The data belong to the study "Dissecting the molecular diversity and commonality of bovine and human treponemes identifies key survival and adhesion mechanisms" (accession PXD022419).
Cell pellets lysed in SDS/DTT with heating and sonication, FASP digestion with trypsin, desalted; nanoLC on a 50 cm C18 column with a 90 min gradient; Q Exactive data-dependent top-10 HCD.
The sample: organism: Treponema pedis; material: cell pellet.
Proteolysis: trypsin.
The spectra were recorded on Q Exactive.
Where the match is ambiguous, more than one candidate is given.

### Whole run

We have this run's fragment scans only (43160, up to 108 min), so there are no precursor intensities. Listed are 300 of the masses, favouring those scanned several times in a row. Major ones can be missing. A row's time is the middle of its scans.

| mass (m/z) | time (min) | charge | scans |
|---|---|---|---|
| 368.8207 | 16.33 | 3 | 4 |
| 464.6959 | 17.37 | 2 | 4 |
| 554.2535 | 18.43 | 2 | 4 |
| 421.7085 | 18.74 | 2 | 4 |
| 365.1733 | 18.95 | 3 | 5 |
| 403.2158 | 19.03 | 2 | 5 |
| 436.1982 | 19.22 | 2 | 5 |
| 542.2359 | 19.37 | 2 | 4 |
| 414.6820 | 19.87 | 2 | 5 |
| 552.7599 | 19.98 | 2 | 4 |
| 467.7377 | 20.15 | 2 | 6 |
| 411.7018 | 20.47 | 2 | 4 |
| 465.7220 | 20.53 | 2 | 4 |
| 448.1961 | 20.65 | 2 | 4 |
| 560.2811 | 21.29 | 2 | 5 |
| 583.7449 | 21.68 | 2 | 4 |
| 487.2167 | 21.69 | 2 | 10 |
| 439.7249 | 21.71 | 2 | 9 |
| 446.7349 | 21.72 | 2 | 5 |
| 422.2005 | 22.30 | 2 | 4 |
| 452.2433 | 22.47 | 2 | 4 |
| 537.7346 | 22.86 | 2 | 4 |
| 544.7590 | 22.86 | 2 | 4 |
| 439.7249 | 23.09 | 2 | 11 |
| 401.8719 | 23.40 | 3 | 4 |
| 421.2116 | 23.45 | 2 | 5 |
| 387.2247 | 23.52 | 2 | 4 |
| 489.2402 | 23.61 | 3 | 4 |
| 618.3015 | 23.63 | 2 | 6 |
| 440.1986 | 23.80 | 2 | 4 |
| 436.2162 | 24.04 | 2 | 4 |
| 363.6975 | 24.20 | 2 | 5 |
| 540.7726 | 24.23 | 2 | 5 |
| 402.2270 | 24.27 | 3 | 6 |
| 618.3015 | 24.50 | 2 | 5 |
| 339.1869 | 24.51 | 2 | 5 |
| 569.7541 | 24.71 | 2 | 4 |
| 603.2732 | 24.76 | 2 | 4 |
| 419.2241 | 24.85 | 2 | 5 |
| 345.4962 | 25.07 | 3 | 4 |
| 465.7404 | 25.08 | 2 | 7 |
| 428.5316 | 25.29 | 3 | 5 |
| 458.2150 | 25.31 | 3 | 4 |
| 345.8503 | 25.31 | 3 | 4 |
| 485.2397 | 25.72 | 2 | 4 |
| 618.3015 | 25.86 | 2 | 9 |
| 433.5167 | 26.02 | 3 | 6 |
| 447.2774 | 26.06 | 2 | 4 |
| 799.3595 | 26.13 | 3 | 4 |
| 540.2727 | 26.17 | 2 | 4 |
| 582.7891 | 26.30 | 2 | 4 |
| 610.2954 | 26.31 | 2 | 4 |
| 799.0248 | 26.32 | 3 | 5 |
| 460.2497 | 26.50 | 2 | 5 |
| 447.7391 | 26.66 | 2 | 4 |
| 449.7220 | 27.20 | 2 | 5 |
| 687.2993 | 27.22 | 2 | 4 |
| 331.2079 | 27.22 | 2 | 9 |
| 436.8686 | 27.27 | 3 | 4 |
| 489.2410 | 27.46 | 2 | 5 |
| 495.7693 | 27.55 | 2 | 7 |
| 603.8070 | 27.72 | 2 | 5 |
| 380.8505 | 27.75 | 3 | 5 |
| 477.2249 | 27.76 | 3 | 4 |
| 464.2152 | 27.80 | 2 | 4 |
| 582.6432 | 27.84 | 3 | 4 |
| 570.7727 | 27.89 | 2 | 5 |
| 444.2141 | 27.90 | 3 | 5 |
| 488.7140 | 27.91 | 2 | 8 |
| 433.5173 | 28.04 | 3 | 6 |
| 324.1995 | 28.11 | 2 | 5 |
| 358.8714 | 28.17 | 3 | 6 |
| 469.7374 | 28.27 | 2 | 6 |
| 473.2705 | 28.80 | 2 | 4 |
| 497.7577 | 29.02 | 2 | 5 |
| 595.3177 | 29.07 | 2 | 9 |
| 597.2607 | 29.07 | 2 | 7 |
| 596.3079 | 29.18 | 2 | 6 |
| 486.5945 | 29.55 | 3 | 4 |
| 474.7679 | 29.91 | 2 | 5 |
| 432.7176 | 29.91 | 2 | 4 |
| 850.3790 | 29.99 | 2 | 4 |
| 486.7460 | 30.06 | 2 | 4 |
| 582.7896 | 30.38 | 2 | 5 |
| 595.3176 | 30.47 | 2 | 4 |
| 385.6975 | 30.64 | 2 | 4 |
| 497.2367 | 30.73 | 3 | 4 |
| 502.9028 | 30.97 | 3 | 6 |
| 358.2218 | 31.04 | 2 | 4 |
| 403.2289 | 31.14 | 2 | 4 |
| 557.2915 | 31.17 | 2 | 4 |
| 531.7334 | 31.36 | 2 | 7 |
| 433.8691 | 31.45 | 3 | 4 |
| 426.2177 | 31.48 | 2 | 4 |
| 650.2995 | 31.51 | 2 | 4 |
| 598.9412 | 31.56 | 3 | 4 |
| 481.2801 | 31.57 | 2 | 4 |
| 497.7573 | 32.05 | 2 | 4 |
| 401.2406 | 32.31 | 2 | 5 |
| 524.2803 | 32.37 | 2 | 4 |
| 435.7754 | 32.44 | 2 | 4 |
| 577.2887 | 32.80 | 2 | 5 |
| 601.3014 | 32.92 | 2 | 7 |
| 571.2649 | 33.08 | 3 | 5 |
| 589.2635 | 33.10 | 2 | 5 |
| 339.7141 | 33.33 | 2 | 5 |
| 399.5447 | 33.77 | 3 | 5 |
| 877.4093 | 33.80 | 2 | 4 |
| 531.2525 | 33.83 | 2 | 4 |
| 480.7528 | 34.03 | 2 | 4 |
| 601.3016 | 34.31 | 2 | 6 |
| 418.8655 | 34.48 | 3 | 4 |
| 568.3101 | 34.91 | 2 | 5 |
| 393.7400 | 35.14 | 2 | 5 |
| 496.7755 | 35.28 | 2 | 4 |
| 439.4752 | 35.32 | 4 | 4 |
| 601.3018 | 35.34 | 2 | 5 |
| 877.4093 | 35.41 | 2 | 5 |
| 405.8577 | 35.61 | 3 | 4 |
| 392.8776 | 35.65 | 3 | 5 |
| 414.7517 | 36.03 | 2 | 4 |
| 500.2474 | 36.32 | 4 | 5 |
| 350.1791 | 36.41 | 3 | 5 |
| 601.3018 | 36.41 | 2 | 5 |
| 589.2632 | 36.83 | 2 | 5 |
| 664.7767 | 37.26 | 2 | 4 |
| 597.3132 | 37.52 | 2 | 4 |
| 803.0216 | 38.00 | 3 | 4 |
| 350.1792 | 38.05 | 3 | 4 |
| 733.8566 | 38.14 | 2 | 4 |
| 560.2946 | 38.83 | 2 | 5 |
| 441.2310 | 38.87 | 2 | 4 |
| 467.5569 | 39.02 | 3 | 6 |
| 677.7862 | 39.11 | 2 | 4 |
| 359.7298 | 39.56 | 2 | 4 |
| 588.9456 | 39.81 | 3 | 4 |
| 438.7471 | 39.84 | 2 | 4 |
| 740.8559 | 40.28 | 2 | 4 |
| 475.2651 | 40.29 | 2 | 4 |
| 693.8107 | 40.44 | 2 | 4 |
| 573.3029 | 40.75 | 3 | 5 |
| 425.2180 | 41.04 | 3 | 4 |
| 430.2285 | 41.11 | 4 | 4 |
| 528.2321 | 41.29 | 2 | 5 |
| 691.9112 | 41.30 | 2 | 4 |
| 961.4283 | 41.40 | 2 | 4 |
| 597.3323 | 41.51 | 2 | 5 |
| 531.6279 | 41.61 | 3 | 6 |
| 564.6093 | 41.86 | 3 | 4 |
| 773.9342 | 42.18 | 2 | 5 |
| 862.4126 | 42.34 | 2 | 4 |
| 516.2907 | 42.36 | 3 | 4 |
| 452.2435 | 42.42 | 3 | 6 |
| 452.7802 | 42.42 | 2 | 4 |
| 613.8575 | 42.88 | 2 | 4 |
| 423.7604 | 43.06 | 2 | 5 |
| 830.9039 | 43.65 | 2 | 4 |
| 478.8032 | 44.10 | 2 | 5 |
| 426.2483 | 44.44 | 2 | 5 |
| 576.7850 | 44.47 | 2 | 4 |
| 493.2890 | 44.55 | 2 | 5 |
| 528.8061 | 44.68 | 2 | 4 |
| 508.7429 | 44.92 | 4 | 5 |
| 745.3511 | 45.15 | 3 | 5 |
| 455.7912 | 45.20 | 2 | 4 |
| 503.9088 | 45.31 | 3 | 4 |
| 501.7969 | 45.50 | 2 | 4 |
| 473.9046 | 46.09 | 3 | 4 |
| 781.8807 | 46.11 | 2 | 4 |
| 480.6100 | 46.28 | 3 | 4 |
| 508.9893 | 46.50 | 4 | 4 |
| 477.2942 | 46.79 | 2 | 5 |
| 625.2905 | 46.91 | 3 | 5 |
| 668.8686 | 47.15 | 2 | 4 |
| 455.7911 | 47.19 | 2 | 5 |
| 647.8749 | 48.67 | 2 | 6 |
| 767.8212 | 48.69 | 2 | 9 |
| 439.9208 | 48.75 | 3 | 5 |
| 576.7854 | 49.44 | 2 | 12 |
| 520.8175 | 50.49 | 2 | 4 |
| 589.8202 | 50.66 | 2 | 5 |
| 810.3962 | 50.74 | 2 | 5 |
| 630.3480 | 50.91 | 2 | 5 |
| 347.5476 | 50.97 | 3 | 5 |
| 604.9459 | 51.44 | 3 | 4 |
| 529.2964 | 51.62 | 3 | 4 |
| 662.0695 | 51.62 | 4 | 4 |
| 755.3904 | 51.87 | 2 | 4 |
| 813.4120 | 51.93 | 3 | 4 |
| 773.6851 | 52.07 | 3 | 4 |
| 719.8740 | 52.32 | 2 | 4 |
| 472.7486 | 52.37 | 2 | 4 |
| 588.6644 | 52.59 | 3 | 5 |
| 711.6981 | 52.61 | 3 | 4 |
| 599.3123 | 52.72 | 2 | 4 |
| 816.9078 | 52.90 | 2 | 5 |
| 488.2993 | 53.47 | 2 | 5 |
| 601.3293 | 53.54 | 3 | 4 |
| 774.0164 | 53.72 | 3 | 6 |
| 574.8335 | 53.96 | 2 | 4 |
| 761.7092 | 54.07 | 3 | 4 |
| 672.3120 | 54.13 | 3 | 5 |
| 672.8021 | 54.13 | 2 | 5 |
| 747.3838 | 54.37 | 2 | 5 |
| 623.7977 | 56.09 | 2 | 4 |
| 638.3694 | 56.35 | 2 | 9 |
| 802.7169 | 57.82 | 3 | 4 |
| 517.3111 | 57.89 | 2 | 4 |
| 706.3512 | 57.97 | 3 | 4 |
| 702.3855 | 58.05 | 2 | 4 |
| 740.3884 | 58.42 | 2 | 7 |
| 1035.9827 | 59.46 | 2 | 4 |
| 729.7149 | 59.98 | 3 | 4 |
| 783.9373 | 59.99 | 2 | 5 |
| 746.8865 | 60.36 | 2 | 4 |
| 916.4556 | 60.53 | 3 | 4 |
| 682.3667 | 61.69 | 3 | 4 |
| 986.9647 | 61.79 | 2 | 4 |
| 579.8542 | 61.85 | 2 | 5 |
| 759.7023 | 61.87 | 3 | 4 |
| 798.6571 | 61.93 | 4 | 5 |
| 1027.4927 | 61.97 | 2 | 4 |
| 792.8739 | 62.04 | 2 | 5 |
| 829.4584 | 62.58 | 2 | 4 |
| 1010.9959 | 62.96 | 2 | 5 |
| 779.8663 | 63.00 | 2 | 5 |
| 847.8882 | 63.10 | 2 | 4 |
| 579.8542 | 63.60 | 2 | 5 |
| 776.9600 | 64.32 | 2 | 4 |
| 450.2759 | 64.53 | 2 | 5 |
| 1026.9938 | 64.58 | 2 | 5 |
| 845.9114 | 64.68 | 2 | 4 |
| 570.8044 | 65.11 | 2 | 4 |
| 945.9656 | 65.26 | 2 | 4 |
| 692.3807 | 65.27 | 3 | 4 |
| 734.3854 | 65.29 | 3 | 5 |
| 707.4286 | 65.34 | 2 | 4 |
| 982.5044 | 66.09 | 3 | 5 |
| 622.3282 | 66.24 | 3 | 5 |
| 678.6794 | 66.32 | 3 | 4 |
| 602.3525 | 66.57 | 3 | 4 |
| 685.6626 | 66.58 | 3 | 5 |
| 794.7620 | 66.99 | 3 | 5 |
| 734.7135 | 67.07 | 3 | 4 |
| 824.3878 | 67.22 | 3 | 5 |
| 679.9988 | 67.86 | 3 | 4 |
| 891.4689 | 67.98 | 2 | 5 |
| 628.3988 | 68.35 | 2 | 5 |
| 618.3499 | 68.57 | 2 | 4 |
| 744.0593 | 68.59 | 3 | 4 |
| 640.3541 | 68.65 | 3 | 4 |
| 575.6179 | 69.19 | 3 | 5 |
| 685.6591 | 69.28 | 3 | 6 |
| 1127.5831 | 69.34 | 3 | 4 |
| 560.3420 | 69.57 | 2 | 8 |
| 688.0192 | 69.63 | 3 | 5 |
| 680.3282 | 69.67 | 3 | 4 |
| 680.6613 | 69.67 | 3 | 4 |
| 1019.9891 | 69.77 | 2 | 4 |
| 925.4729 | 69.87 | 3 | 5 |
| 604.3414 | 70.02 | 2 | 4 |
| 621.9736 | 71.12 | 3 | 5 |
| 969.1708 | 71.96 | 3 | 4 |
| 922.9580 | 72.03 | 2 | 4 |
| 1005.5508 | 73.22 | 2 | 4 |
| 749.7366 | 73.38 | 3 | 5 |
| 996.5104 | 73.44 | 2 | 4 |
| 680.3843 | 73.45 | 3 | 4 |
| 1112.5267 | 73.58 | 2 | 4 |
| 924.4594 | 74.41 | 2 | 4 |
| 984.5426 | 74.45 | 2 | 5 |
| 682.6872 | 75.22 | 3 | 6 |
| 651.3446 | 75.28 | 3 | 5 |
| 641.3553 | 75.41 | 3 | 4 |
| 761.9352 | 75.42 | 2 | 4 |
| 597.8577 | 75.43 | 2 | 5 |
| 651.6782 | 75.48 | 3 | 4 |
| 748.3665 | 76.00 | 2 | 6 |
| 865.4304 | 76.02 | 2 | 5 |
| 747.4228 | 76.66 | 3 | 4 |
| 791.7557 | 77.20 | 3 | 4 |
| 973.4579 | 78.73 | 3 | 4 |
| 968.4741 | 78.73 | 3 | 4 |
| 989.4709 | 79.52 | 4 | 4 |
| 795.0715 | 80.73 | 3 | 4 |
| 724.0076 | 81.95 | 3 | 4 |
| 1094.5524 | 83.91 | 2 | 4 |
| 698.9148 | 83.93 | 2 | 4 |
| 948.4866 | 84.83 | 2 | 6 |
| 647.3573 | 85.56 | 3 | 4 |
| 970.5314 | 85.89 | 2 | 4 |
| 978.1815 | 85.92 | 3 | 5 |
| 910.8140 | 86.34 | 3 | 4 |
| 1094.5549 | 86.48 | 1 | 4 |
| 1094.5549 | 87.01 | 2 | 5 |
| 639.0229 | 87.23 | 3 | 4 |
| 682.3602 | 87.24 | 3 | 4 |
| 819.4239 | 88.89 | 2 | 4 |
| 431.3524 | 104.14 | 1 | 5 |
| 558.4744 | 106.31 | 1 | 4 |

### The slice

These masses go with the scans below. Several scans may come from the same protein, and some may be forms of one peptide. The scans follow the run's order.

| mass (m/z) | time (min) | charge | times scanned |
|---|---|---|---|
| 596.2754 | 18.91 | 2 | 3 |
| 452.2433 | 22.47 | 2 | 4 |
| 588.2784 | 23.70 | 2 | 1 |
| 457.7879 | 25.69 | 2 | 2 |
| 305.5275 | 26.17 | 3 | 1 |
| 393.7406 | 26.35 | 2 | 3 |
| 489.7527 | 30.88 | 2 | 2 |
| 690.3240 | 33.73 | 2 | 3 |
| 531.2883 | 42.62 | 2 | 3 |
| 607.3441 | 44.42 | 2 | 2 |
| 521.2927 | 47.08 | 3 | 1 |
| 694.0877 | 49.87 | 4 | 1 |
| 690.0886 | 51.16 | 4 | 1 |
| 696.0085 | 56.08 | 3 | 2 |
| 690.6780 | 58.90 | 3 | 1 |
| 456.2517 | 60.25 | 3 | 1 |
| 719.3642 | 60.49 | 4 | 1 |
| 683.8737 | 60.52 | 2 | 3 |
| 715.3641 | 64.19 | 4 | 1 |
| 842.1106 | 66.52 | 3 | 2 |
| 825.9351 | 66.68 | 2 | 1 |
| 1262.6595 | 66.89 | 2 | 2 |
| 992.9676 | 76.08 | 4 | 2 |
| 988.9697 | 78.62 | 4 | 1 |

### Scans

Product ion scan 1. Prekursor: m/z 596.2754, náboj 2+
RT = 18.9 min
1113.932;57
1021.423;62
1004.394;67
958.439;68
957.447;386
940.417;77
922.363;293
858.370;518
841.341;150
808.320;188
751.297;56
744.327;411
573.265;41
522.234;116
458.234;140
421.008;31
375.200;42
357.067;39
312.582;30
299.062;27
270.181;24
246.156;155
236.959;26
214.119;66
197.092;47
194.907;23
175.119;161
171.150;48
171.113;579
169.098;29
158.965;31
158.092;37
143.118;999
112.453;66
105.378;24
What each peak is: 175.119 y1, 246.156 y2, 375.200 y3, 522.234 y4, 751.297 y6, 808.320 y7, 922.363 y8, 1021.423 y9, 171.113 b2, 270.181 b3, 158.092 y1-NH3, 458.234 y4-CH4SO, 573.265 y5-CH4SO, 744.327 y7-CH4SO, 858.370 y8-CH4SO, 1004.394 y9-NH3, 143.118 a2, 214.119 int(VN)
Proposed peptide: AVVNGNDM[Oxidation]EAR
Est. probability: 99%

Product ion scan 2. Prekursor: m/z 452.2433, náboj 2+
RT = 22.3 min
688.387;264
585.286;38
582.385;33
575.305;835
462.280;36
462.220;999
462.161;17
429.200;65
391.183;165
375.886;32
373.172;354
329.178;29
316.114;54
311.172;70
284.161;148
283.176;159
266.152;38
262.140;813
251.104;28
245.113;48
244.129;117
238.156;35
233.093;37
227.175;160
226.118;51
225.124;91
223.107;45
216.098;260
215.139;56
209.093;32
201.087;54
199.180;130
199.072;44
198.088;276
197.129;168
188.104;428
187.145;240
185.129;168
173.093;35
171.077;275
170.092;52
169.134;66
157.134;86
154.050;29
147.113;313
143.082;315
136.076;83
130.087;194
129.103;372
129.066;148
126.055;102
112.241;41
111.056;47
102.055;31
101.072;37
What each peak is: 147.113 y1, 262.140 y2, 391.183 y3, 462.220 y4, 575.305 y5, 688.387 y6, 216.098 b2, 129.103 y1-H2O, 130.087 y1-NH3, 244.129 y2-H2O, 245.113 y2-NH3, 373.172 y3-H2O, 198.088 b2-H2O, 199.072 b2-NH3, 311.172 b3-H2O, 188.104 a2, 157.134 int(IA-CO), 173.093 int(AE-CO), 185.129 int(IA), 187.145 int(TI-CO), 197.129 int(TI-H2O), 199.180 int(II-CO), 201.087 int(AE), 215.139 int(TI), 227.175 int(II), 316.114 int(AED), 429.200 int(IAED), 102.055 imm. E
Proposed peptide: NTIIAEDK
Est. probability: 99%

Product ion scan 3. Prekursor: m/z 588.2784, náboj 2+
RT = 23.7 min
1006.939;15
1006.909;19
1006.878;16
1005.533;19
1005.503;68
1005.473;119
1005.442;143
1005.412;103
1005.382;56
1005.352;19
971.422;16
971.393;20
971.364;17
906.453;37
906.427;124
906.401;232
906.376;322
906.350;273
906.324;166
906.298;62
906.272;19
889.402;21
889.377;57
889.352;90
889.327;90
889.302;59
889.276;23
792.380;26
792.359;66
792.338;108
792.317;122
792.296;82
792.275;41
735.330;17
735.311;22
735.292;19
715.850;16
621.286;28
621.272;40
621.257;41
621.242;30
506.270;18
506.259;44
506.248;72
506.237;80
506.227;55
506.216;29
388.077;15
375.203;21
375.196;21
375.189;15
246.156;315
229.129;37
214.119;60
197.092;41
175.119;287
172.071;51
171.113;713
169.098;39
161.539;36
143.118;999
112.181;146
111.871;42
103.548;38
Relative to scan 1, the neutral mass is about 15.99 Da lighter. Shared peaks include scan 1's b2, y1, y2 and y3. Shifted by that mass: scan 1's y4 to 506.237, y6 to 735.311, y7 to 792.338, y8 to 906.376, y9 to 1005.442.
What each peak is: 175.119 y1, 246.156 y2, 375.196 y3, 506.237 y4, 621.272 y5, 735.311 y6, 792.338 y7, 906.376 y8, 1005.442 y9, 171.113 b2, 229.129 y2-NH3, 889.352 y8-NH3, 143.118 a2, 172.071 int(NG), 214.119 int(VN)
Proposed peptide: AVVNGNDMEAR
Est. probability: 99%

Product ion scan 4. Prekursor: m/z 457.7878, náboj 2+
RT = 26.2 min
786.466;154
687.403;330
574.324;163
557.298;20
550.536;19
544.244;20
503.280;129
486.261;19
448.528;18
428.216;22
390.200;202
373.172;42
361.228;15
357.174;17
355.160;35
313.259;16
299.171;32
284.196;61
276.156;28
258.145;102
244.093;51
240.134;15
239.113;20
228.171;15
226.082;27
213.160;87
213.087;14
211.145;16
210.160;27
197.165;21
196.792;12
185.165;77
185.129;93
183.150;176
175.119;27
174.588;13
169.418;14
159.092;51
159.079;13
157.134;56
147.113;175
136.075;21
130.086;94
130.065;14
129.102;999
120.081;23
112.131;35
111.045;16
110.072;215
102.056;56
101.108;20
What each peak is: 147.113 y1, 276.156 y2, 390.200 y3, 503.280 y4, 574.324 y5, 687.403 y6, 786.466 y7, 228.171 b2, 129.102 y1-H2O, 130.086 y1-NH3, 258.145 y2-H2O, 373.172 y3-NH3, 486.261 y4-NH3, 557.298 y5-NH3, 210.160 b2-H2O, 211.145 b2-NH3, 101.108 a1, 313.259 a3, 284.196 int(VLA), 299.171 int(ALN), 357.174 int(LNE), 428.216 int(ALNE), 102.056 imm. E
Proposed peptide: KVLALNEK
Est. probability: 99%

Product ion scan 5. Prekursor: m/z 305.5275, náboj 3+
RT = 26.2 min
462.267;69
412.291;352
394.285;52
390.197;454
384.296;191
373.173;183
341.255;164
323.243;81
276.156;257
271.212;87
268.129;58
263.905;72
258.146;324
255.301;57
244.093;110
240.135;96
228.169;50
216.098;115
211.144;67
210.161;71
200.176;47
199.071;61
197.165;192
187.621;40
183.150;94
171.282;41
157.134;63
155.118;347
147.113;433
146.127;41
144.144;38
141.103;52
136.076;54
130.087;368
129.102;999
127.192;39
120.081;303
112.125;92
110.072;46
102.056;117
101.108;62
The same neutral mass as scan 4, in a different charge state and at about the same time. Recurring here: scan 4's b2, y1, y2 and y3.
What each peak is: 147.113 y1, 276.156 y2, 390.197 y3, 228.169 b2, 341.255 b3, 412.291 b4, 129.102 y1-H2O, 130.087 y1-NH3, 258.146 y2-H2O, 373.173 y3-NH3, 210.161 b2-H2O, 211.144 b2-NH3, 323.243 b3-H2O, 394.285 b4-H2O, 101.108 a1, 200.176 a2, 384.296 a4, 216.098 int(NE-CO), 244.093 int(NE), 102.056 imm. E
Proposed peptide: KVLALNEK
Est. probability: 99%

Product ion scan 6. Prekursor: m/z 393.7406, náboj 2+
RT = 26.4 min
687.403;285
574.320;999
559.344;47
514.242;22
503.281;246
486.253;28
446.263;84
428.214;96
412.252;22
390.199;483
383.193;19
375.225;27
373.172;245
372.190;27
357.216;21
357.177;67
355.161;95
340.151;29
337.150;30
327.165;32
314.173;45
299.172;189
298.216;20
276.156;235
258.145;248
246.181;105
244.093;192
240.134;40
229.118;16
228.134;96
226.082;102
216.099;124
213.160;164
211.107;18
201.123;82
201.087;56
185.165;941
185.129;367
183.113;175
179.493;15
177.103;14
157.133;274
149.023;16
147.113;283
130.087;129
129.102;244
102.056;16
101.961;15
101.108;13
Compared with scan 5, this peptide measures about 128.09 Da lighter. Shared peaks include scan 5's y1, y2 and y3. Shifted by that mass: scan 5's b3 to 213.160 (b2 here).
What each peak is: 147.113 y1, 276.156 y2, 390.199 y3, 503.281 y4, 574.320 y5, 687.403 y6, 213.160 b2, 129.102 y1-H2O, 130.087 y1-NH3, 258.145 y2-H2O, 372.190 y3-H2O, 373.172 y3-NH3, 486.253 y4-NH3, 185.165 a2, 157.133 int(LA-CO), 185.129 int(LA), 216.099 int(NE-CO), 226.082 int(NE-H2O), 228.134 int(LN), 244.093 int(NE), 299.172 int(ALN), 357.177 int(LNE), 428.214 int(ALNE), 101.108 imm. K, 102.056 imm. E
Proposed peptide: VLALNEK
Est. probability: 99%

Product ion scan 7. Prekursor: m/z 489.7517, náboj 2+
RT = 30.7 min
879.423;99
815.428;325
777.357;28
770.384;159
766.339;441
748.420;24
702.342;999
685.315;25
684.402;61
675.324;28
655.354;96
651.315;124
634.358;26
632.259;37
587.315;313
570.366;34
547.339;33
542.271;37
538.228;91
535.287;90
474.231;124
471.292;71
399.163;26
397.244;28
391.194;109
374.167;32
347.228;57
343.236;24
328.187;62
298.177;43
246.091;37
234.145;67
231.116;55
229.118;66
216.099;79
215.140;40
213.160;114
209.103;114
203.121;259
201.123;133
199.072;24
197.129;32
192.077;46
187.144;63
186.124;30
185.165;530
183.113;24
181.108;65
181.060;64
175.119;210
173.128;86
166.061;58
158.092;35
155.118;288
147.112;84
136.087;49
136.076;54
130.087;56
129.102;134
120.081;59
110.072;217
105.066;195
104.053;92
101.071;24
What each peak is: 175.119 y1, 391.194 y3, 538.228 y4, 651.315 y5, 766.339 y6, 879.423 y7, 213.160 b2, 328.187 b3, 158.092 y1-NH3, 374.167 y3-NH3, 474.231 y4-CH4SO, 587.315 y5-CH4SO, 702.342 y6-CH4SO, 815.428 y7-CH4SO, 185.165 a2, 104.053 imm. M
Proposed peptide: VLDLM[Oxidation]SER
Est. probability: 99%

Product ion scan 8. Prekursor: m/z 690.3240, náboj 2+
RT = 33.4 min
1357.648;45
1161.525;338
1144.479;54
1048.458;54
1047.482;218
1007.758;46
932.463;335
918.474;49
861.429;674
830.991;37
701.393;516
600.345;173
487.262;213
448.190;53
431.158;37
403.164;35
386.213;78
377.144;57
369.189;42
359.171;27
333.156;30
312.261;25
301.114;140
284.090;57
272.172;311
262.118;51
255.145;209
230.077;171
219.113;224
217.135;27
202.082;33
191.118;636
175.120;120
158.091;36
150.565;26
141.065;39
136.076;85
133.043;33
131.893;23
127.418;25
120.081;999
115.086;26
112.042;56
What each peak is: 175.120 y1, 272.172 y2, 386.213 y3, 487.262 y4, 600.345 y5, 701.393 y6, 861.429 y7, 932.463 y8, 1047.482 y9, 1161.525 y10, 219.113 b2, 333.156 b3, 448.190 b4, 158.091 y1-NH3, 255.145 y2-NH3, 369.189 y3-NH3, 431.158 b4-NH3, 191.118 a2, 202.082 int(ND-CO), 230.077 int(ND), 262.118 int(FN), 301.114 int(NDA), 377.144 int(FND), 120.081 imm. F, 133.043 imm. C(cam)
Proposed peptide: AFNDAC[Carbamidomethyl]TLTNPR
Est. probability: 99%

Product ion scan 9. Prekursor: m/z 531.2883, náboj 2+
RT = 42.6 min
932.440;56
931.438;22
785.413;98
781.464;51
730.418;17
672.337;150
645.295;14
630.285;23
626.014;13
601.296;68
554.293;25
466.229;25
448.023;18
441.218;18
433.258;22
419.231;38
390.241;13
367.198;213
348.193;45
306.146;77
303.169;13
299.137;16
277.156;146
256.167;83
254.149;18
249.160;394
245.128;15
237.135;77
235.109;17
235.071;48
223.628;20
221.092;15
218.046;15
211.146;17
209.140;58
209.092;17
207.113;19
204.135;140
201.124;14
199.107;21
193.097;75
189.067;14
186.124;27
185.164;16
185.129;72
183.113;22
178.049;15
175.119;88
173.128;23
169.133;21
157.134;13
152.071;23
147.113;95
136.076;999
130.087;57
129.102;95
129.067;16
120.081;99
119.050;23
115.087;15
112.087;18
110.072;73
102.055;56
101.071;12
What each peak is: 147.113 y1, 204.135 y2, 367.198 y3, 601.296 y5, 672.337 y6, 277.156 b2, 390.241 b3, 129.102 y1-H2O, 130.087 y1-NH3, 186.124 y2-H2O, 466.229 y8-NH3++, 249.160 a2, 157.134 int(LA-CO), 185.129 int(LA), 193.097 int(YG-CO), 207.113 int(AY-CO), 221.092 int(YG), 235.109 int(AY), 256.167 int(LAA), 306.146 int(AAY), 348.193 int(YLA), 419.231 int(YLAA), 136.076 imm. Y
Proposed peptide: IYLAAYYGK
Est. probability: 99%

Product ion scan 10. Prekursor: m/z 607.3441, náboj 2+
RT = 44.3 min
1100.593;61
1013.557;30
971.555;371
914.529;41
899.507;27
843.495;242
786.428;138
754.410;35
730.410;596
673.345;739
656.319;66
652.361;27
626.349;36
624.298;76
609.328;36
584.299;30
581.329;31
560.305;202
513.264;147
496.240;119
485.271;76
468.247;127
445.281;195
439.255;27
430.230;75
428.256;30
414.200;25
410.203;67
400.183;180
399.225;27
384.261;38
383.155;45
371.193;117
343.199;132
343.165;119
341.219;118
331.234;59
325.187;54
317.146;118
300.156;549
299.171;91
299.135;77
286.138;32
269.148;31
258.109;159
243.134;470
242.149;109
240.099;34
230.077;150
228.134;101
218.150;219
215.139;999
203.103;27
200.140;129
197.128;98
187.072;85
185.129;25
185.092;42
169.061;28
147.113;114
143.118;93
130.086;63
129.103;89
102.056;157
What each peak is: 147.113 y1, 218.150 y2, 331.234 y3, 445.281 y4, 560.305 y5, 730.410 y7, 843.495 y8, 914.529 y9, 971.555 y10, 1100.593 y11, 243.134 b2, 300.156 b3, 371.193 b4, 129.103 y1-H2O, 130.086 y1-NH3, 200.140 y2-H2O, 428.256 y4-NH3, 215.139 a2, 343.199 a4, 169.061 int(EG-H2O), 185.129 int(AL), 187.072 int(EG), 228.134 int(NI), 230.077 int(DN), 240.099 int(EGA-H2O), 242.149 int(GAL), 258.109 int(EGA), 286.138 int(GID), 299.171 int(NIA), 399.225 int(LGID), 400.183 int(GIDN), 414.200 int(DNIA), 102.056 imm. E
Proposed peptide: LEGALGIDNIAK
Est. probability: 99%
Probable second peptide in the scan: TTNLLPAIC[Carbamidomethyl]GR (2+, m/z 608.33): 203.103 b2, 317.146 b3, 430.230 b4, 673.345 y6, 786.428 y7, 1013.557 y9

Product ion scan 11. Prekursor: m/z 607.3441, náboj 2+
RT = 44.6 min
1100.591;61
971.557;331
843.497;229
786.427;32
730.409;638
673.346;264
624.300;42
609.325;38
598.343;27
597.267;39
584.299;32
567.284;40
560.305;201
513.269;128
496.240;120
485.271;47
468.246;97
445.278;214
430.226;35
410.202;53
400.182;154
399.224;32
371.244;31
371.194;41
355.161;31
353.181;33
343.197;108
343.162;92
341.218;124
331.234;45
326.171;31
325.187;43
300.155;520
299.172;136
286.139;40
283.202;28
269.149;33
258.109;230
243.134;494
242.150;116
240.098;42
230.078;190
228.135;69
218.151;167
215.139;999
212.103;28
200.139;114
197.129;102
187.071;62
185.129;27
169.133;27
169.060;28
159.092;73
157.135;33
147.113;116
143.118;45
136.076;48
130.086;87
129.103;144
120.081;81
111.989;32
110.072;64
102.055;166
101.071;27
Same precursor as scan 10 and at about the same time. Shared peaks include scan 10's y2, y3, y4, y5, y7, y8, y10 and y11.
What each peak is: 147.113 y1, 218.151 y2, 331.234 y3, 445.278 y4, 560.305 y5, 730.409 y7, 843.497 y8, 971.557 y10, 1100.591 y11, 243.134 b2, 300.155 b3, 371.194 b4, 129.103 y1-H2O, 130.086 y1-NH3, 200.139 y2-H2O, 353.181 b4-H2O, 215.139 a2, 343.197 a4, 598.343 parent-H2O++, 157.135 int(AL-CO), 169.060 int(EG-H2O), 185.129 int(AL), 187.071 int(EG), 228.135 int(NI), 230.078 int(DN), 240.098 int(EGA-H2O), 242.150 int(GAL), 258.109 int(EGA), 286.139 int(GID), 299.172 int(NIA), 343.162 int(IDN), 399.224 int(LGID), 400.182 int(GIDN), 102.055 imm. E
Proposed peptide: LEGALGIDNIAK
Est. probability: 99%

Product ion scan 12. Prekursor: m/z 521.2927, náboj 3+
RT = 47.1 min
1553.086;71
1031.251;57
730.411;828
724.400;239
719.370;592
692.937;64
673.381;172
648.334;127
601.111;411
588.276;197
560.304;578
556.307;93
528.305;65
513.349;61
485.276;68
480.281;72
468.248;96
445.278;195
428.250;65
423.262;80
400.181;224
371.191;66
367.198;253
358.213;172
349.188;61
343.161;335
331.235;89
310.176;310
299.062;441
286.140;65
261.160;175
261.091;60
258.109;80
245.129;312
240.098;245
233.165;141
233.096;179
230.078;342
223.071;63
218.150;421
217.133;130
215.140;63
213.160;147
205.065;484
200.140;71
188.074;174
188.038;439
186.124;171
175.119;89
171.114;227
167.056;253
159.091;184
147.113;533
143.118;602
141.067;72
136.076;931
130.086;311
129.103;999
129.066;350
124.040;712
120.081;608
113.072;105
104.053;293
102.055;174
Against scan 10, the neutral mass is about 348.18 Da heavier. Shared peaks include that scan's y1, y2, y3, y4, y5 and y7. Shifted by that mass: scan 10's b3 to 648.334 (b6 here), b4 to 719.370 (b7 here).
What each peak is: 147.113 y1, 218.150 y2, 331.235 y3, 445.278 y4, 560.304 y5, 730.411 y7, 349.188 b3, 648.334 b6, 719.370 b7, 129.103 y1-H2O, 130.086 y1-NH3, 200.140 y2-H2O, 428.250 y4-NH3, 240.098 int(EGA-H2O), 258.109 int(EGA), 286.140 int(GID), 343.161 int(IDN), 371.191 int(LEGA), 400.181 int(GIDN), 102.055 imm. E, 136.076 imm. Y
Proposed peptide: YGKLEGALGIDNIAK
Est. probability: 99%

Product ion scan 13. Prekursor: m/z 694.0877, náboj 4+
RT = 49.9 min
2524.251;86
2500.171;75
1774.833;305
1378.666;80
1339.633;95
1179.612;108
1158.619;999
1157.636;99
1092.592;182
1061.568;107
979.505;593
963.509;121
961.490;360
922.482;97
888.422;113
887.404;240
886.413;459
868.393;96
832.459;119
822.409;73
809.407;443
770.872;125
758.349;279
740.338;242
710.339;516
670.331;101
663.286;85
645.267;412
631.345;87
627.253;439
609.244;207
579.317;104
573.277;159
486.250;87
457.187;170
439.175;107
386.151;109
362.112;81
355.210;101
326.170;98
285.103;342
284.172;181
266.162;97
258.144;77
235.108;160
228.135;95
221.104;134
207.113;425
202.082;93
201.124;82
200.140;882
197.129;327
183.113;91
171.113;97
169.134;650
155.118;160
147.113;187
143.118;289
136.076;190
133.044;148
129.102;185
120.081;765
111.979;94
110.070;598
What each peak is: 147.113 y1, 284.172 y2, 355.210 y3, 486.250 y4, 573.277 y5, 710.339 y6, 809.407 y7, 922.482 y8, 979.505 y9, 1092.592 y10, 1179.612 y11, 670.331 y12++, 770.872 y14++, 1774.833 y16, 285.103 b2, 386.151 b3, 457.187 b4, 645.267 b6, 758.349 b7, 886.413 b9, 129.102 y1-H2O, 266.162 y2-H2O, 961.490 y9-H2O, 221.104 b2-CH4SO, 439.175 b4-H2O, 627.253 b6-H2O, 740.338 b7-H2O, 822.409 b9-CH4SO, 868.393 b9-H2O, 143.118 int(GI-CO), 171.113 int(GI), 183.113 int(IS-H2O), 201.124 int(IS), 202.082 int(SN), 207.113 int(SF-CO), 235.108 int(SF), 258.144 int(GIS), 362.112 int(SNC[Carbamidomethyl]), 110.070 imm. H, 120.081 imm. F, 133.044 imm. C(cam)
Proposed peptide: M[Oxidation]HTASTIAGISFSNC[Carbamidomethyl]SLGIVHSMAHK
Est. probability: 99%

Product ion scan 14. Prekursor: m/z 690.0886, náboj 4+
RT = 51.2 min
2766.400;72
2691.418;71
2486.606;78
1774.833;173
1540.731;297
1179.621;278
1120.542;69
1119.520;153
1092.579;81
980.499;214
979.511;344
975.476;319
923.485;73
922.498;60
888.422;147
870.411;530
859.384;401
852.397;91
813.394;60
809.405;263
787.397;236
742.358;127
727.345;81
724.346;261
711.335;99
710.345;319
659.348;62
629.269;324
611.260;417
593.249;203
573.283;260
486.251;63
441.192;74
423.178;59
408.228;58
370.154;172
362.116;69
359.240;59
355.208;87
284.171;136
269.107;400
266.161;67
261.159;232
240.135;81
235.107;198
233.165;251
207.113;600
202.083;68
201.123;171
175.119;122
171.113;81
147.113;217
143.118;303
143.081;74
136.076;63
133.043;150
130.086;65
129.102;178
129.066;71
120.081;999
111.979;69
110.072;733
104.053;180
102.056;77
Relative to scan 13, the neutral mass is about 16.00 Da lighter. Shared peaks include scan 13's y5, y6, y7, y8, y9, y10, y11 and y16. Moved by the same mass: scan 13's b2 to 269.107, b3 to 370.154, b4 to 441.192, b6 to 629.269, b7 to 742.358.
What each peak is: 147.113 y1, 284.171 y2, 355.208 y3, 486.251 y4, 573.283 y5, 710.345 y6, 809.405 y7, 922.498 y8, 979.511 y9, 1092.579 y10, 1179.621 y11, 727.345 y13++, 1540.731 y14, 1774.833 y16, 269.107 b2, 370.154 b3, 441.192 b4, 629.269 b6, 742.358 b7, 813.394 b8, 870.411 b9, 129.102 y1-H2O, 130.086 y1-NH3, 266.161 y2-H2O, 423.178 b4-H2O, 611.260 b6-H2O, 724.346 b7-H2O, 852.397 b9-H2O, 129.066 int(AG), 143.118 int(GI-CO), 171.113 int(GI), 201.123 int(IS), 202.083 int(SN), 207.113 int(SF-CO), 235.107 int(SF), 104.053 imm. M, 110.072 imm. H, 120.081 imm. F, 133.043 imm. C(cam)
Proposed peptide: MHTASTIAGISFSNC[Carbamidomethyl]SLGIVHSMAHK
Est. probability: 99%

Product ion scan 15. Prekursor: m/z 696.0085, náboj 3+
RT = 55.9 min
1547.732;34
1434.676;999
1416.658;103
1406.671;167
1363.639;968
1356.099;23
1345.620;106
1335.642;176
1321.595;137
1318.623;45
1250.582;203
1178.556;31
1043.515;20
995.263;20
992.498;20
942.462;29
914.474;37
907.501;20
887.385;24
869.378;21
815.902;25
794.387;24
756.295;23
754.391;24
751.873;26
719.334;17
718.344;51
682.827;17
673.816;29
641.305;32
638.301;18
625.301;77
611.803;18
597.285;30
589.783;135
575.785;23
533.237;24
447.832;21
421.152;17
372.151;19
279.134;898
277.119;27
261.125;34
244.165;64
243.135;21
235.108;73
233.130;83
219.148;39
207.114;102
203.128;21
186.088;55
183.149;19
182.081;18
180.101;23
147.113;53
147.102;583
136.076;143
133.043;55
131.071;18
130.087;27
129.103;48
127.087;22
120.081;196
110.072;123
What each peak is: 182.081 y1, 279.134 y2, 641.305 b6, 754.391 b7, 992.498 b9, 1178.556 b11, 589.783 b11++, 625.301 b12++, 1363.639 b13, 1434.676 b14, 261.125 y2-H2O, 1345.620 b13-H2O, 673.816 b13-NH3++, 1416.658 b14-H2O, 1335.642 a13, 186.088 int(AN), 277.119 int(EF), 372.151 int(GEAN), 110.072 imm. H, 120.081 imm. F, 136.076 imm. Y
Proposed peptide: IGGEFHLTHGEANAIM[Oxidation]LPY
Est. probability: 99%

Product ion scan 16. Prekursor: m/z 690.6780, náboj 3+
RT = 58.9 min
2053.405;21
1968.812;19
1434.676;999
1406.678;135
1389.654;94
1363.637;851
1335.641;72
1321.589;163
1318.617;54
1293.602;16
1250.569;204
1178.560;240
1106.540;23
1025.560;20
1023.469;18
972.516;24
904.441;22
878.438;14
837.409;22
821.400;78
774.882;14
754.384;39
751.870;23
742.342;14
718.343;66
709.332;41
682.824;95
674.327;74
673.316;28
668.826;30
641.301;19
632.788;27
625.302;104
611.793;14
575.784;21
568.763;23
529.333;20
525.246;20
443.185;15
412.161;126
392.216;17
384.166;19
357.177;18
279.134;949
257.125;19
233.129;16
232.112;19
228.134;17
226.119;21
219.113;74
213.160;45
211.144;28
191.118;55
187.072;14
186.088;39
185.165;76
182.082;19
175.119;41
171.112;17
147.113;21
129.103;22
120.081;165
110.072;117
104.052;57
Compared with scan 15, this peptide measures about 15.99 Da lighter. The peaks in common include scan 15's b6, b7, b11, b12++, b13, b14, y1 and y2.
What each peak is: 182.082 y1, 279.134 y2, 392.216 y3, 171.112 b2, 228.134 b3, 357.177 b4, 641.301 b6, 754.384 b7, 1178.560 b11, 625.302 b12++, 1363.637 b13, 1434.676 b14, 774.882 y14-H2O++, 673.316 b13-H2O++, 709.332 b14-NH3++, 1335.641 a13, 1406.678 a14, 186.088 int(AN), 187.072 int(GE), 211.144 int(LP), 257.125 int(ANA), 104.052 imm. M, 110.072 imm. H, 120.081 imm. F
Proposed peptide: IGGEFHLTHGEANAIMLPY
Est. probability: 99%

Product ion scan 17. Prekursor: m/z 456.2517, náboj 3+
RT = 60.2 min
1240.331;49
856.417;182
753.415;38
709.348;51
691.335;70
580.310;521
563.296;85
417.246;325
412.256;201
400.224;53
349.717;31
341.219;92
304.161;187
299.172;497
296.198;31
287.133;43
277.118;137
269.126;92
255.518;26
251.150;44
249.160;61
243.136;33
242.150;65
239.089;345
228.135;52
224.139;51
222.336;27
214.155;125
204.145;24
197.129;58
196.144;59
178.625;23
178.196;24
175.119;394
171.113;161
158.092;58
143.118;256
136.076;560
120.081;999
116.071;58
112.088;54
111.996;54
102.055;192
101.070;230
What each peak is: 175.119 y1, 304.161 y2, 417.246 y3, 580.310 y4, 709.348 y5, 856.417 y6, 171.113 b2, 299.172 b3, 412.256 b4, 158.092 y1-NH3, 287.133 y2-NH3, 400.224 y3-NH3, 691.335 y5-H2O, 143.118 a2, 214.155 int(QL-CO), 228.135 int(VQ), 242.150 int(QL), 243.136 int(LE), 277.118 int(FE), 341.219 int(VQL), 101.070 imm. Q, 102.055 imm. E, 112.088 imm. R-NH3, 120.081 imm. F, 136.076 imm. Y
Proposed peptide: AVQLVFEYLER
Est. probability: 99%

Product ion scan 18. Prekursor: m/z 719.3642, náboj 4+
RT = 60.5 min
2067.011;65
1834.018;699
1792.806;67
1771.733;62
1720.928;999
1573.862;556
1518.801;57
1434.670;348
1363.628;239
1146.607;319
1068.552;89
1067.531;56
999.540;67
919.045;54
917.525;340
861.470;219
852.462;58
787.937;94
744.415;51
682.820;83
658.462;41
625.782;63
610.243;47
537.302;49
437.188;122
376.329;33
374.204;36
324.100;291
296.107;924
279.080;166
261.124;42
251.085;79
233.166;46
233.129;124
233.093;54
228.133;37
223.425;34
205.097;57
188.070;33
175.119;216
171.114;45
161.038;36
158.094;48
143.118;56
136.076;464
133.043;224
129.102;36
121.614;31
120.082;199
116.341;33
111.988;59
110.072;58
Compared with scan 16, this peptide measures about 804.42 Da heavier. The peaks in common include that scan's b2, b3, b13 and b14.
What each peak is: 175.119 y1, 1067.531 y8, 171.114 b2, 228.133 b3, 1363.628 b13, 1434.670 b14, 158.094 y1-NH3, 143.118 a2, 374.204 int(LPY), 110.072 imm. H, 120.082 imm. F, 136.076 imm. Y
Proposed peptide: IGGEFHLTHGEANAIM[Oxidation]LPYIIEYNR
Est. probability: 90%
Probable second peptide in the scan: C[Carbamidomethyl]YLFSALRPTPELSYAIR (3+, m/z 719.71): 324.100 b2, 1146.607 y10, 1573.862 y14, 1720.928 y15, 1834.018 y16

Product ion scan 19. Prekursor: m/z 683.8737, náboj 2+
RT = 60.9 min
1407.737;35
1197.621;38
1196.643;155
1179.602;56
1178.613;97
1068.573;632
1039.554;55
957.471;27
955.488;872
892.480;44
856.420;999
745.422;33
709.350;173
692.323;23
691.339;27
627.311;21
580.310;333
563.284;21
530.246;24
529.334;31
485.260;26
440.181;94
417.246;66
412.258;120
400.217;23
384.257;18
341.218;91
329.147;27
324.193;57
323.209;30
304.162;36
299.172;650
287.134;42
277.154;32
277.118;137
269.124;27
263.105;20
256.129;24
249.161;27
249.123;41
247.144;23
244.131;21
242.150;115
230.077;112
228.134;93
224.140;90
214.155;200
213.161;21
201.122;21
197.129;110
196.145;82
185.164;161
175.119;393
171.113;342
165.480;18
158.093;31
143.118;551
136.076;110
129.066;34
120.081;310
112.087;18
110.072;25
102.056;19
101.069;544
Same neutral mass as scan 17, in a different charge state. Shared peaks include that scan's b3, b4, y1, y2, y3, y4, y5 and y6.
What each peak is: 175.119 y1, 304.162 y2, 417.246 y3, 580.310 y4, 709.350 y5, 856.420 y6, 955.488 y7, 1068.573 y8, 1196.643 y9, 171.113 b2, 299.172 b3, 412.258 b4, 158.093 y1-NH3, 287.134 y2-NH3, 400.217 y3-NH3, 563.284 y4-NH3, 691.339 y5-H2O, 692.323 y5-NH3, 1178.613 y9-H2O, 1179.602 y9-NH3, 143.118 a2, 185.164 int(LV-CO), 213.161 int(LV), 214.155 int(QL-CO), 228.134 int(VQ), 242.150 int(QL), 247.144 int(VF), 249.123 int(FE-CO), 249.161 int(YL-CO), 277.118 int(FE), 277.154 int(YL), 341.218 int(VQL), 440.181 int(FEY), 101.069 imm. Q, 102.056 imm. E, 112.087 imm. R-NH3, 120.081 imm. F, 136.076 imm. Y
Proposed peptide: AVQLVFEYLER
Est. probability: 99%

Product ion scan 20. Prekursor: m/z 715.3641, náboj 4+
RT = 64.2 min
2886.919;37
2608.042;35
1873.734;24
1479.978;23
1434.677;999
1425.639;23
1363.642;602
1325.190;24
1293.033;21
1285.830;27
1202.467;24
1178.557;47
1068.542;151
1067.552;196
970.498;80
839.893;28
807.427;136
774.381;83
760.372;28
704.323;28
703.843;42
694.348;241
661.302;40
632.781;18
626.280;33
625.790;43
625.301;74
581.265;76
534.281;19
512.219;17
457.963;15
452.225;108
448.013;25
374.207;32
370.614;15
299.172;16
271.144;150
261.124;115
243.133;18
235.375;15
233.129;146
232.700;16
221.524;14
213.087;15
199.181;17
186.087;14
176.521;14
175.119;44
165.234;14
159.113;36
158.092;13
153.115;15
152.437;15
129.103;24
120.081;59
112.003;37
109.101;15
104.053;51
Compared with scan 18, the neutral mass is about 16.00 Da lighter. The peaks in common include that scan's b13, b14, y1 and y8.
What each peak is: 175.119 y1, 452.225 y3, 581.265 y4, 694.348 y5, 807.427 y6, 970.498 y7, 1067.552 y8, 534.281 y8++, 1178.557 b11, 625.301 b12++, 1363.642 b13, 1434.677 b14, 774.381 b15++, 839.893 b16++, 158.092 y1-NH3, 186.087 int(AN), 233.129 int(PY-CO), 243.133 int(IE), 261.124 int(PY), 299.172 int(NAI), 374.207 int(LPY), 104.053 imm. M, 120.081 imm. F
Proposed peptide: IGGEFHLTHGEANAIMLPYIIEYNR
Est. probability: 99%

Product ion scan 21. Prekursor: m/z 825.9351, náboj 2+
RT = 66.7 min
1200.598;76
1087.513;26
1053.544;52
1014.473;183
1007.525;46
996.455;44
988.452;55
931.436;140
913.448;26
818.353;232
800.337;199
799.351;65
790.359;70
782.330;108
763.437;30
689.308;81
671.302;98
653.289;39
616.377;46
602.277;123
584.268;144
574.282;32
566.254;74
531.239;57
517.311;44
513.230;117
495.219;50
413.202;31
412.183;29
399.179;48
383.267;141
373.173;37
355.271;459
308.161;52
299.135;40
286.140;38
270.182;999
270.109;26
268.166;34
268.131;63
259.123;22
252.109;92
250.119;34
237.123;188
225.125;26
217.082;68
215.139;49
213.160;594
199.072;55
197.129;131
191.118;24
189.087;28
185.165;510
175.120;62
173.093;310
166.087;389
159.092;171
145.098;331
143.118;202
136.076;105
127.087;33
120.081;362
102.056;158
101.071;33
What each peak is: 166.087 y1, 237.123 y2, 213.160 b2, 270.182 b3, 383.267 b4, 185.165 a2, 355.271 a4, 145.098 int(TA-CO), 173.093 int(TA), 189.087 int(ST), 197.129 int(IT-H2O), 199.072 int(SE-H2O), 215.139 int(IT), 217.082 int(SE), 268.131 int(PST-H2O), 268.166 int(GIP), 286.140 int(PST), 373.173 int(PSTS), 531.239 int(PSTSGT), 102.056 imm. E, 120.081 imm. F
Proposed peptide: LVGIPSTSGTASEITAF
Est. probability: 70%

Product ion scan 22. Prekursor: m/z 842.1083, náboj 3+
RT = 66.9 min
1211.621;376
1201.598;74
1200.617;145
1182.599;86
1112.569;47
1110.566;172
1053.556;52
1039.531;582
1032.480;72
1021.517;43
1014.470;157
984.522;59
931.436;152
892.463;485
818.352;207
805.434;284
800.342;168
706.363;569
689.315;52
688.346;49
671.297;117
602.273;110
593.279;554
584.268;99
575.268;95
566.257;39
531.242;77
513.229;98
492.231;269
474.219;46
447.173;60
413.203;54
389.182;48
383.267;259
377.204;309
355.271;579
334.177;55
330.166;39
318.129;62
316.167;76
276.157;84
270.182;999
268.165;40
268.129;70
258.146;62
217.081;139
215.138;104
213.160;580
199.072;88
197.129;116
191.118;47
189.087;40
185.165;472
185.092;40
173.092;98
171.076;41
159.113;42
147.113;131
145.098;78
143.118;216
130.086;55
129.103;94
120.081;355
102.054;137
What each peak is: 147.113 y1, 276.157 y2, 377.204 y3, 492.231 y4, 593.279 y5, 706.363 y6, 805.434 y7, 892.463 y8, 1039.531 y9, 1110.566 y10, 1211.621 y11, 213.160 b2, 270.182 b3, 383.267 b4, 1200.617 b13, 129.103 y1-H2O, 130.086 y1-NH3, 258.146 y2-H2O, 474.219 y4-H2O, 575.268 y5-H2O, 688.346 y6-H2O, 1021.517 y9-H2O, 1053.556 b12-H2O, 1182.599 b13-H2O, 185.165 a2, 355.271 a4, 145.098 int(TA-CO), 171.076 int(ST-H2O), 173.092 int(TA), 185.092 int(PS), 189.087 int(ST), 197.129 int(IT-H2O), 199.072 int(SE-H2O), 215.138 int(IT), 217.081 int(SE), 268.165 int(GIP), 316.167 int(FSV-H2O), 318.129 int(TDT), 330.166 int(SEI), 334.177 int(FSV), 447.173 int(TDTE), 531.242 int(PSTSGT), 102.054 imm. E, 120.081 imm. F
Proposed peptide: LVGIPSTSGTASEITAFSVITDTEK
Est. probability: 99%

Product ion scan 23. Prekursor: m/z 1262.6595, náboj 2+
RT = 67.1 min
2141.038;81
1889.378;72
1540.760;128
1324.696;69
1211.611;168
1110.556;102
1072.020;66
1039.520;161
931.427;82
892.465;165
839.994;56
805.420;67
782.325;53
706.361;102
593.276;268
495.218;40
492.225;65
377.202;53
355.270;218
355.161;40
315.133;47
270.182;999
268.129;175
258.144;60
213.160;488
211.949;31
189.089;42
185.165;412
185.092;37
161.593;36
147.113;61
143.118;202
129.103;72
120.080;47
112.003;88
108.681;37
Same neutral mass as scan 22, at another charge and at about the same time. The peaks in common include that scan's y4, y5, y6, y7, y8, y9, y10 and y11.
What each peak is: 147.113 y1, 377.202 y3, 492.225 y4, 593.276 y5, 706.361 y6, 805.420 y7, 892.465 y8, 1039.520 y9, 1110.556 y10, 1211.611 y11, 1324.696 y12, 1540.760 y14, 213.160 b2, 270.182 b3, 129.103 y1-H2O, 258.144 y2-H2O, 185.165 a2, 185.092 int(PS), 120.080 imm. F
Proposed peptide: LVGIPSTSGTASEITAFSVITDTEK
Est. probability: 99%

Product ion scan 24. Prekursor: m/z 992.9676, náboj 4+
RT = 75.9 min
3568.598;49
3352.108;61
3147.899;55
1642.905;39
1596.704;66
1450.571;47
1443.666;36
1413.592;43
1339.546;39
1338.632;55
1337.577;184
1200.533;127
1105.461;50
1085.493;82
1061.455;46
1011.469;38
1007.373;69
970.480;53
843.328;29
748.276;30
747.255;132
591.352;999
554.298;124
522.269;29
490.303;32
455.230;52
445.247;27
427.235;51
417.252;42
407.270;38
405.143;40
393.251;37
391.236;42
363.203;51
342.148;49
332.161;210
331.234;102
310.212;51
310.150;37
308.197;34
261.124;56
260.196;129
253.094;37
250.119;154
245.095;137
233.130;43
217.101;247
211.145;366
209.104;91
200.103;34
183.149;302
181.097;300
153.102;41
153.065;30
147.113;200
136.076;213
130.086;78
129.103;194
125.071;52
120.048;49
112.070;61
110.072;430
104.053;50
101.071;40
What each peak is: 147.113 y1, 260.196 y2, 331.234 y3, 591.352 y5, 970.480 y8, 1200.533 y10, 1337.577 y11, 1596.704 y14, 245.095 b2, 342.148 b3, 455.230 b4, 554.298 b5, 129.103 y1-H2O, 130.086 y1-NH3, 181.097 b2-CH4SO, 391.236 b4-CH4SO, 490.303 b5-CH4SO, 1011.469 b19-H2O++, 120.048 a1, 217.101 a2, 427.235 a4, 183.149 int(PL-CO), 200.103 int(AQ), 209.104 int(HA), 211.145 int(PL), 233.130 int(PY-CO), 253.094 int(HD), 261.124 int(PY), 308.197 int(PPL), 310.150 int(THA), 310.212 int(PLV), 332.161 int(VMT), 405.143 int(TGMD), 101.071 imm. Q, 104.053 imm. M, 110.072 imm. H, 136.076 imm. Y
Proposed peptide: M[Oxidation]PPLVTAQTGMDVMTHAIEAYVSTAHDDYTDPYALK
Est. probability: 90%

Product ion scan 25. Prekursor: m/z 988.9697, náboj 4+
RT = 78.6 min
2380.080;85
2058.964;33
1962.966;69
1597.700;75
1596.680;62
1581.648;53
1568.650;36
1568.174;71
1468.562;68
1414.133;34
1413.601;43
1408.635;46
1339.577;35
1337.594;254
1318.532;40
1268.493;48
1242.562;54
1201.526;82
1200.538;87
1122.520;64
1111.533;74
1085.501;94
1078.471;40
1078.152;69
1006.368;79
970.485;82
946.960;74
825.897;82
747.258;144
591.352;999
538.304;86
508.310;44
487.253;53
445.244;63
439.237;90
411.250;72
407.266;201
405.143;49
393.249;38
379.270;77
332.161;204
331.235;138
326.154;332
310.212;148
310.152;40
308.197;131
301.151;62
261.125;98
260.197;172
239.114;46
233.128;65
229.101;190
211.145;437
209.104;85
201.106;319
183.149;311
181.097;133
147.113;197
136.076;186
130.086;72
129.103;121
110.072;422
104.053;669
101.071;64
Against scan 24, this peptide measures about 15.99 Da lighter. Recurring here: scan 24's y1, y2, y3, y5, y8, y10 and y11. Shifted by that mass: scan 24's b2 to 229.101, b3 to 326.154, b4 to 439.237, b5 to 538.304.
What each peak is: 147.113 y1, 260.197 y2, 331.235 y3, 591.352 y5, 970.485 y8, 1085.501 y9, 1200.538 y10, 1337.594 y11, 1408.635 y12, 2058.964 y18, 2380.080 y21, 229.101 b2, 326.154 b3, 439.237 b4, 538.304 b5, 1242.562 b12, 129.103 y1-H2O, 130.086 y1-NH3, 201.106 a2, 183.149 int(PL-CO), 209.104 int(HA), 211.145 int(PL), 233.128 int(PY-CO), 239.114 int(TH), 261.125 int(PY), 301.151 int(TAQ), 308.197 int(PPL), 310.152 int(THA), 310.212 int(PLV), 332.161 int(VMT), 405.143 int(TGMD), 407.266 int(PPLV), 445.244 int(PYAL), 508.310 int(PPLVT), 101.071 imm. Q, 104.053 imm. M, 110.072 imm. H, 136.076 imm. Y
Proposed peptide: MPPLVTAQTGMDVMTHAIEAYVSTAHDDYTDPYALK
Est. probability: 90%

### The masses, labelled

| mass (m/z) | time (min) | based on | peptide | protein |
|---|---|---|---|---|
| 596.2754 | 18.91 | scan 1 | AVVNGNDM[Oxidation]EAR | Iron-containing alcohol dehydrogenase (S5ZJU8) |
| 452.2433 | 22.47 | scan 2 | NTIIAEDK | Iron-containing alcohol dehydrogenase (S5ZJU8) |
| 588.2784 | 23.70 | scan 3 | AVVNGNDMEAR | Iron-containing alcohol dehydrogenase (S5ZJU8) |
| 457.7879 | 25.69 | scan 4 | KVLALNEK | Iron-containing alcohol dehydrogenase (S5ZJU8) |
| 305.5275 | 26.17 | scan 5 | KVLALNEK | Iron-containing alcohol dehydrogenase (S5ZJU8) |
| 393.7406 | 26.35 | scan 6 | VLALNEK | Iron-containing alcohol dehydrogenase (S5ZJU8) |
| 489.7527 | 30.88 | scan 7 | VLDLM[Oxidation]SER | Iron-containing alcohol dehydrogenase (S5ZJU8) |
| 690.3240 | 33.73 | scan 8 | AFNDAC[Carbamidomethyl]TLTNPR | Iron-containing alcohol dehydrogenase (S5ZJU8) |
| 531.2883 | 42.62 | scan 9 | IYLAAYYGK | Iron-containing alcohol dehydrogenase (S5ZJU8) |
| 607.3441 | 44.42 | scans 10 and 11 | LEGALGIDNIAK | Iron-containing alcohol dehydrogenase (S5ZJU8) |
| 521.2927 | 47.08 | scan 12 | YGKLEGALGIDNIAK | Iron-containing alcohol dehydrogenase (S5ZJU8) |
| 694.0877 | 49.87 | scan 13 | M[Oxidation]HTASTIAGISFSNC[Carbamidomethyl]SLGIVHSMAHK | Iron-containing alcohol dehydrogenase (S5ZJU8) |
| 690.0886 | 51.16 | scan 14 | MHTASTIAGISFSNC[Carbamidomethyl]SLGIVHSMAHK | Iron-containing alcohol dehydrogenase (S5ZJU8) |
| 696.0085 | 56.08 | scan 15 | IGGEFHLTHGEANAIM[Oxidation]LPY | Iron-containing alcohol dehydrogenase (S5ZJU8) |
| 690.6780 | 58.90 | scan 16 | IGGEFHLTHGEANAIMLPY | Iron-containing alcohol dehydrogenase (S5ZJU8) |
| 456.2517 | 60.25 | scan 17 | AVQLVFEYLER | Iron-containing alcohol dehydrogenase (S5ZJU8) |
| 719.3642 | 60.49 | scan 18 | IGGEFHLTHGEANAIM[Oxidation]LPYIIEYNR | Iron-containing alcohol dehydrogenase (S5ZJU8) |
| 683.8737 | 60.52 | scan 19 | AVQLVFEYLER | Iron-containing alcohol dehydrogenase (S5ZJU8) |
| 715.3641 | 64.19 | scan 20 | IGGEFHLTHGEANAIMLPYIIEYNR | Iron-containing alcohol dehydrogenase (S5ZJU8) |
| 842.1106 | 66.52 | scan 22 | LVGIPSTSGTASEITAFSVITDTEK | Iron-containing alcohol dehydrogenase (S5ZJU8) |
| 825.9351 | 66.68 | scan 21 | LVGIPSTSGTASEITAF (uncertain) | Iron-containing alcohol dehydrogenase (S5ZJU8), if the peptide is right |
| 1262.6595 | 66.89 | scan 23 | LVGIPSTSGTASEITAFSVITDTEK | Iron-containing alcohol dehydrogenase (S5ZJU8) |
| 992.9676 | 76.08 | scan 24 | M[Oxidation]PPLVTAQTGMDVMTHAIEAYVSTAHDDYTDPYALK | Iron-containing alcohol dehydrogenase (S5ZJU8) |
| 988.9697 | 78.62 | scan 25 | MPPLVTAQTGMDVMTHAIEAYVSTAHDDYTDPYALK | Iron-containing alcohol dehydrogenase (S5ZJU8) |

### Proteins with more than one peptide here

- Scans 1, 2, 3, 4, 5, 6, 7, 8, 9, 10, 11, 12, 13, 14, 15, 16, 17, 18, 19, 20, 22, 23, 24 and 25: 15 peptides of Iron-containing alcohol dehydrogenase (TPE_0336, S5ZJU8, Treponema pedis). These scans cover residues 132-156, 182-239, 242-292, 298-320, 332-339, 343-362 and 372-380 of its 384 residues. Scan 21 may belong here too.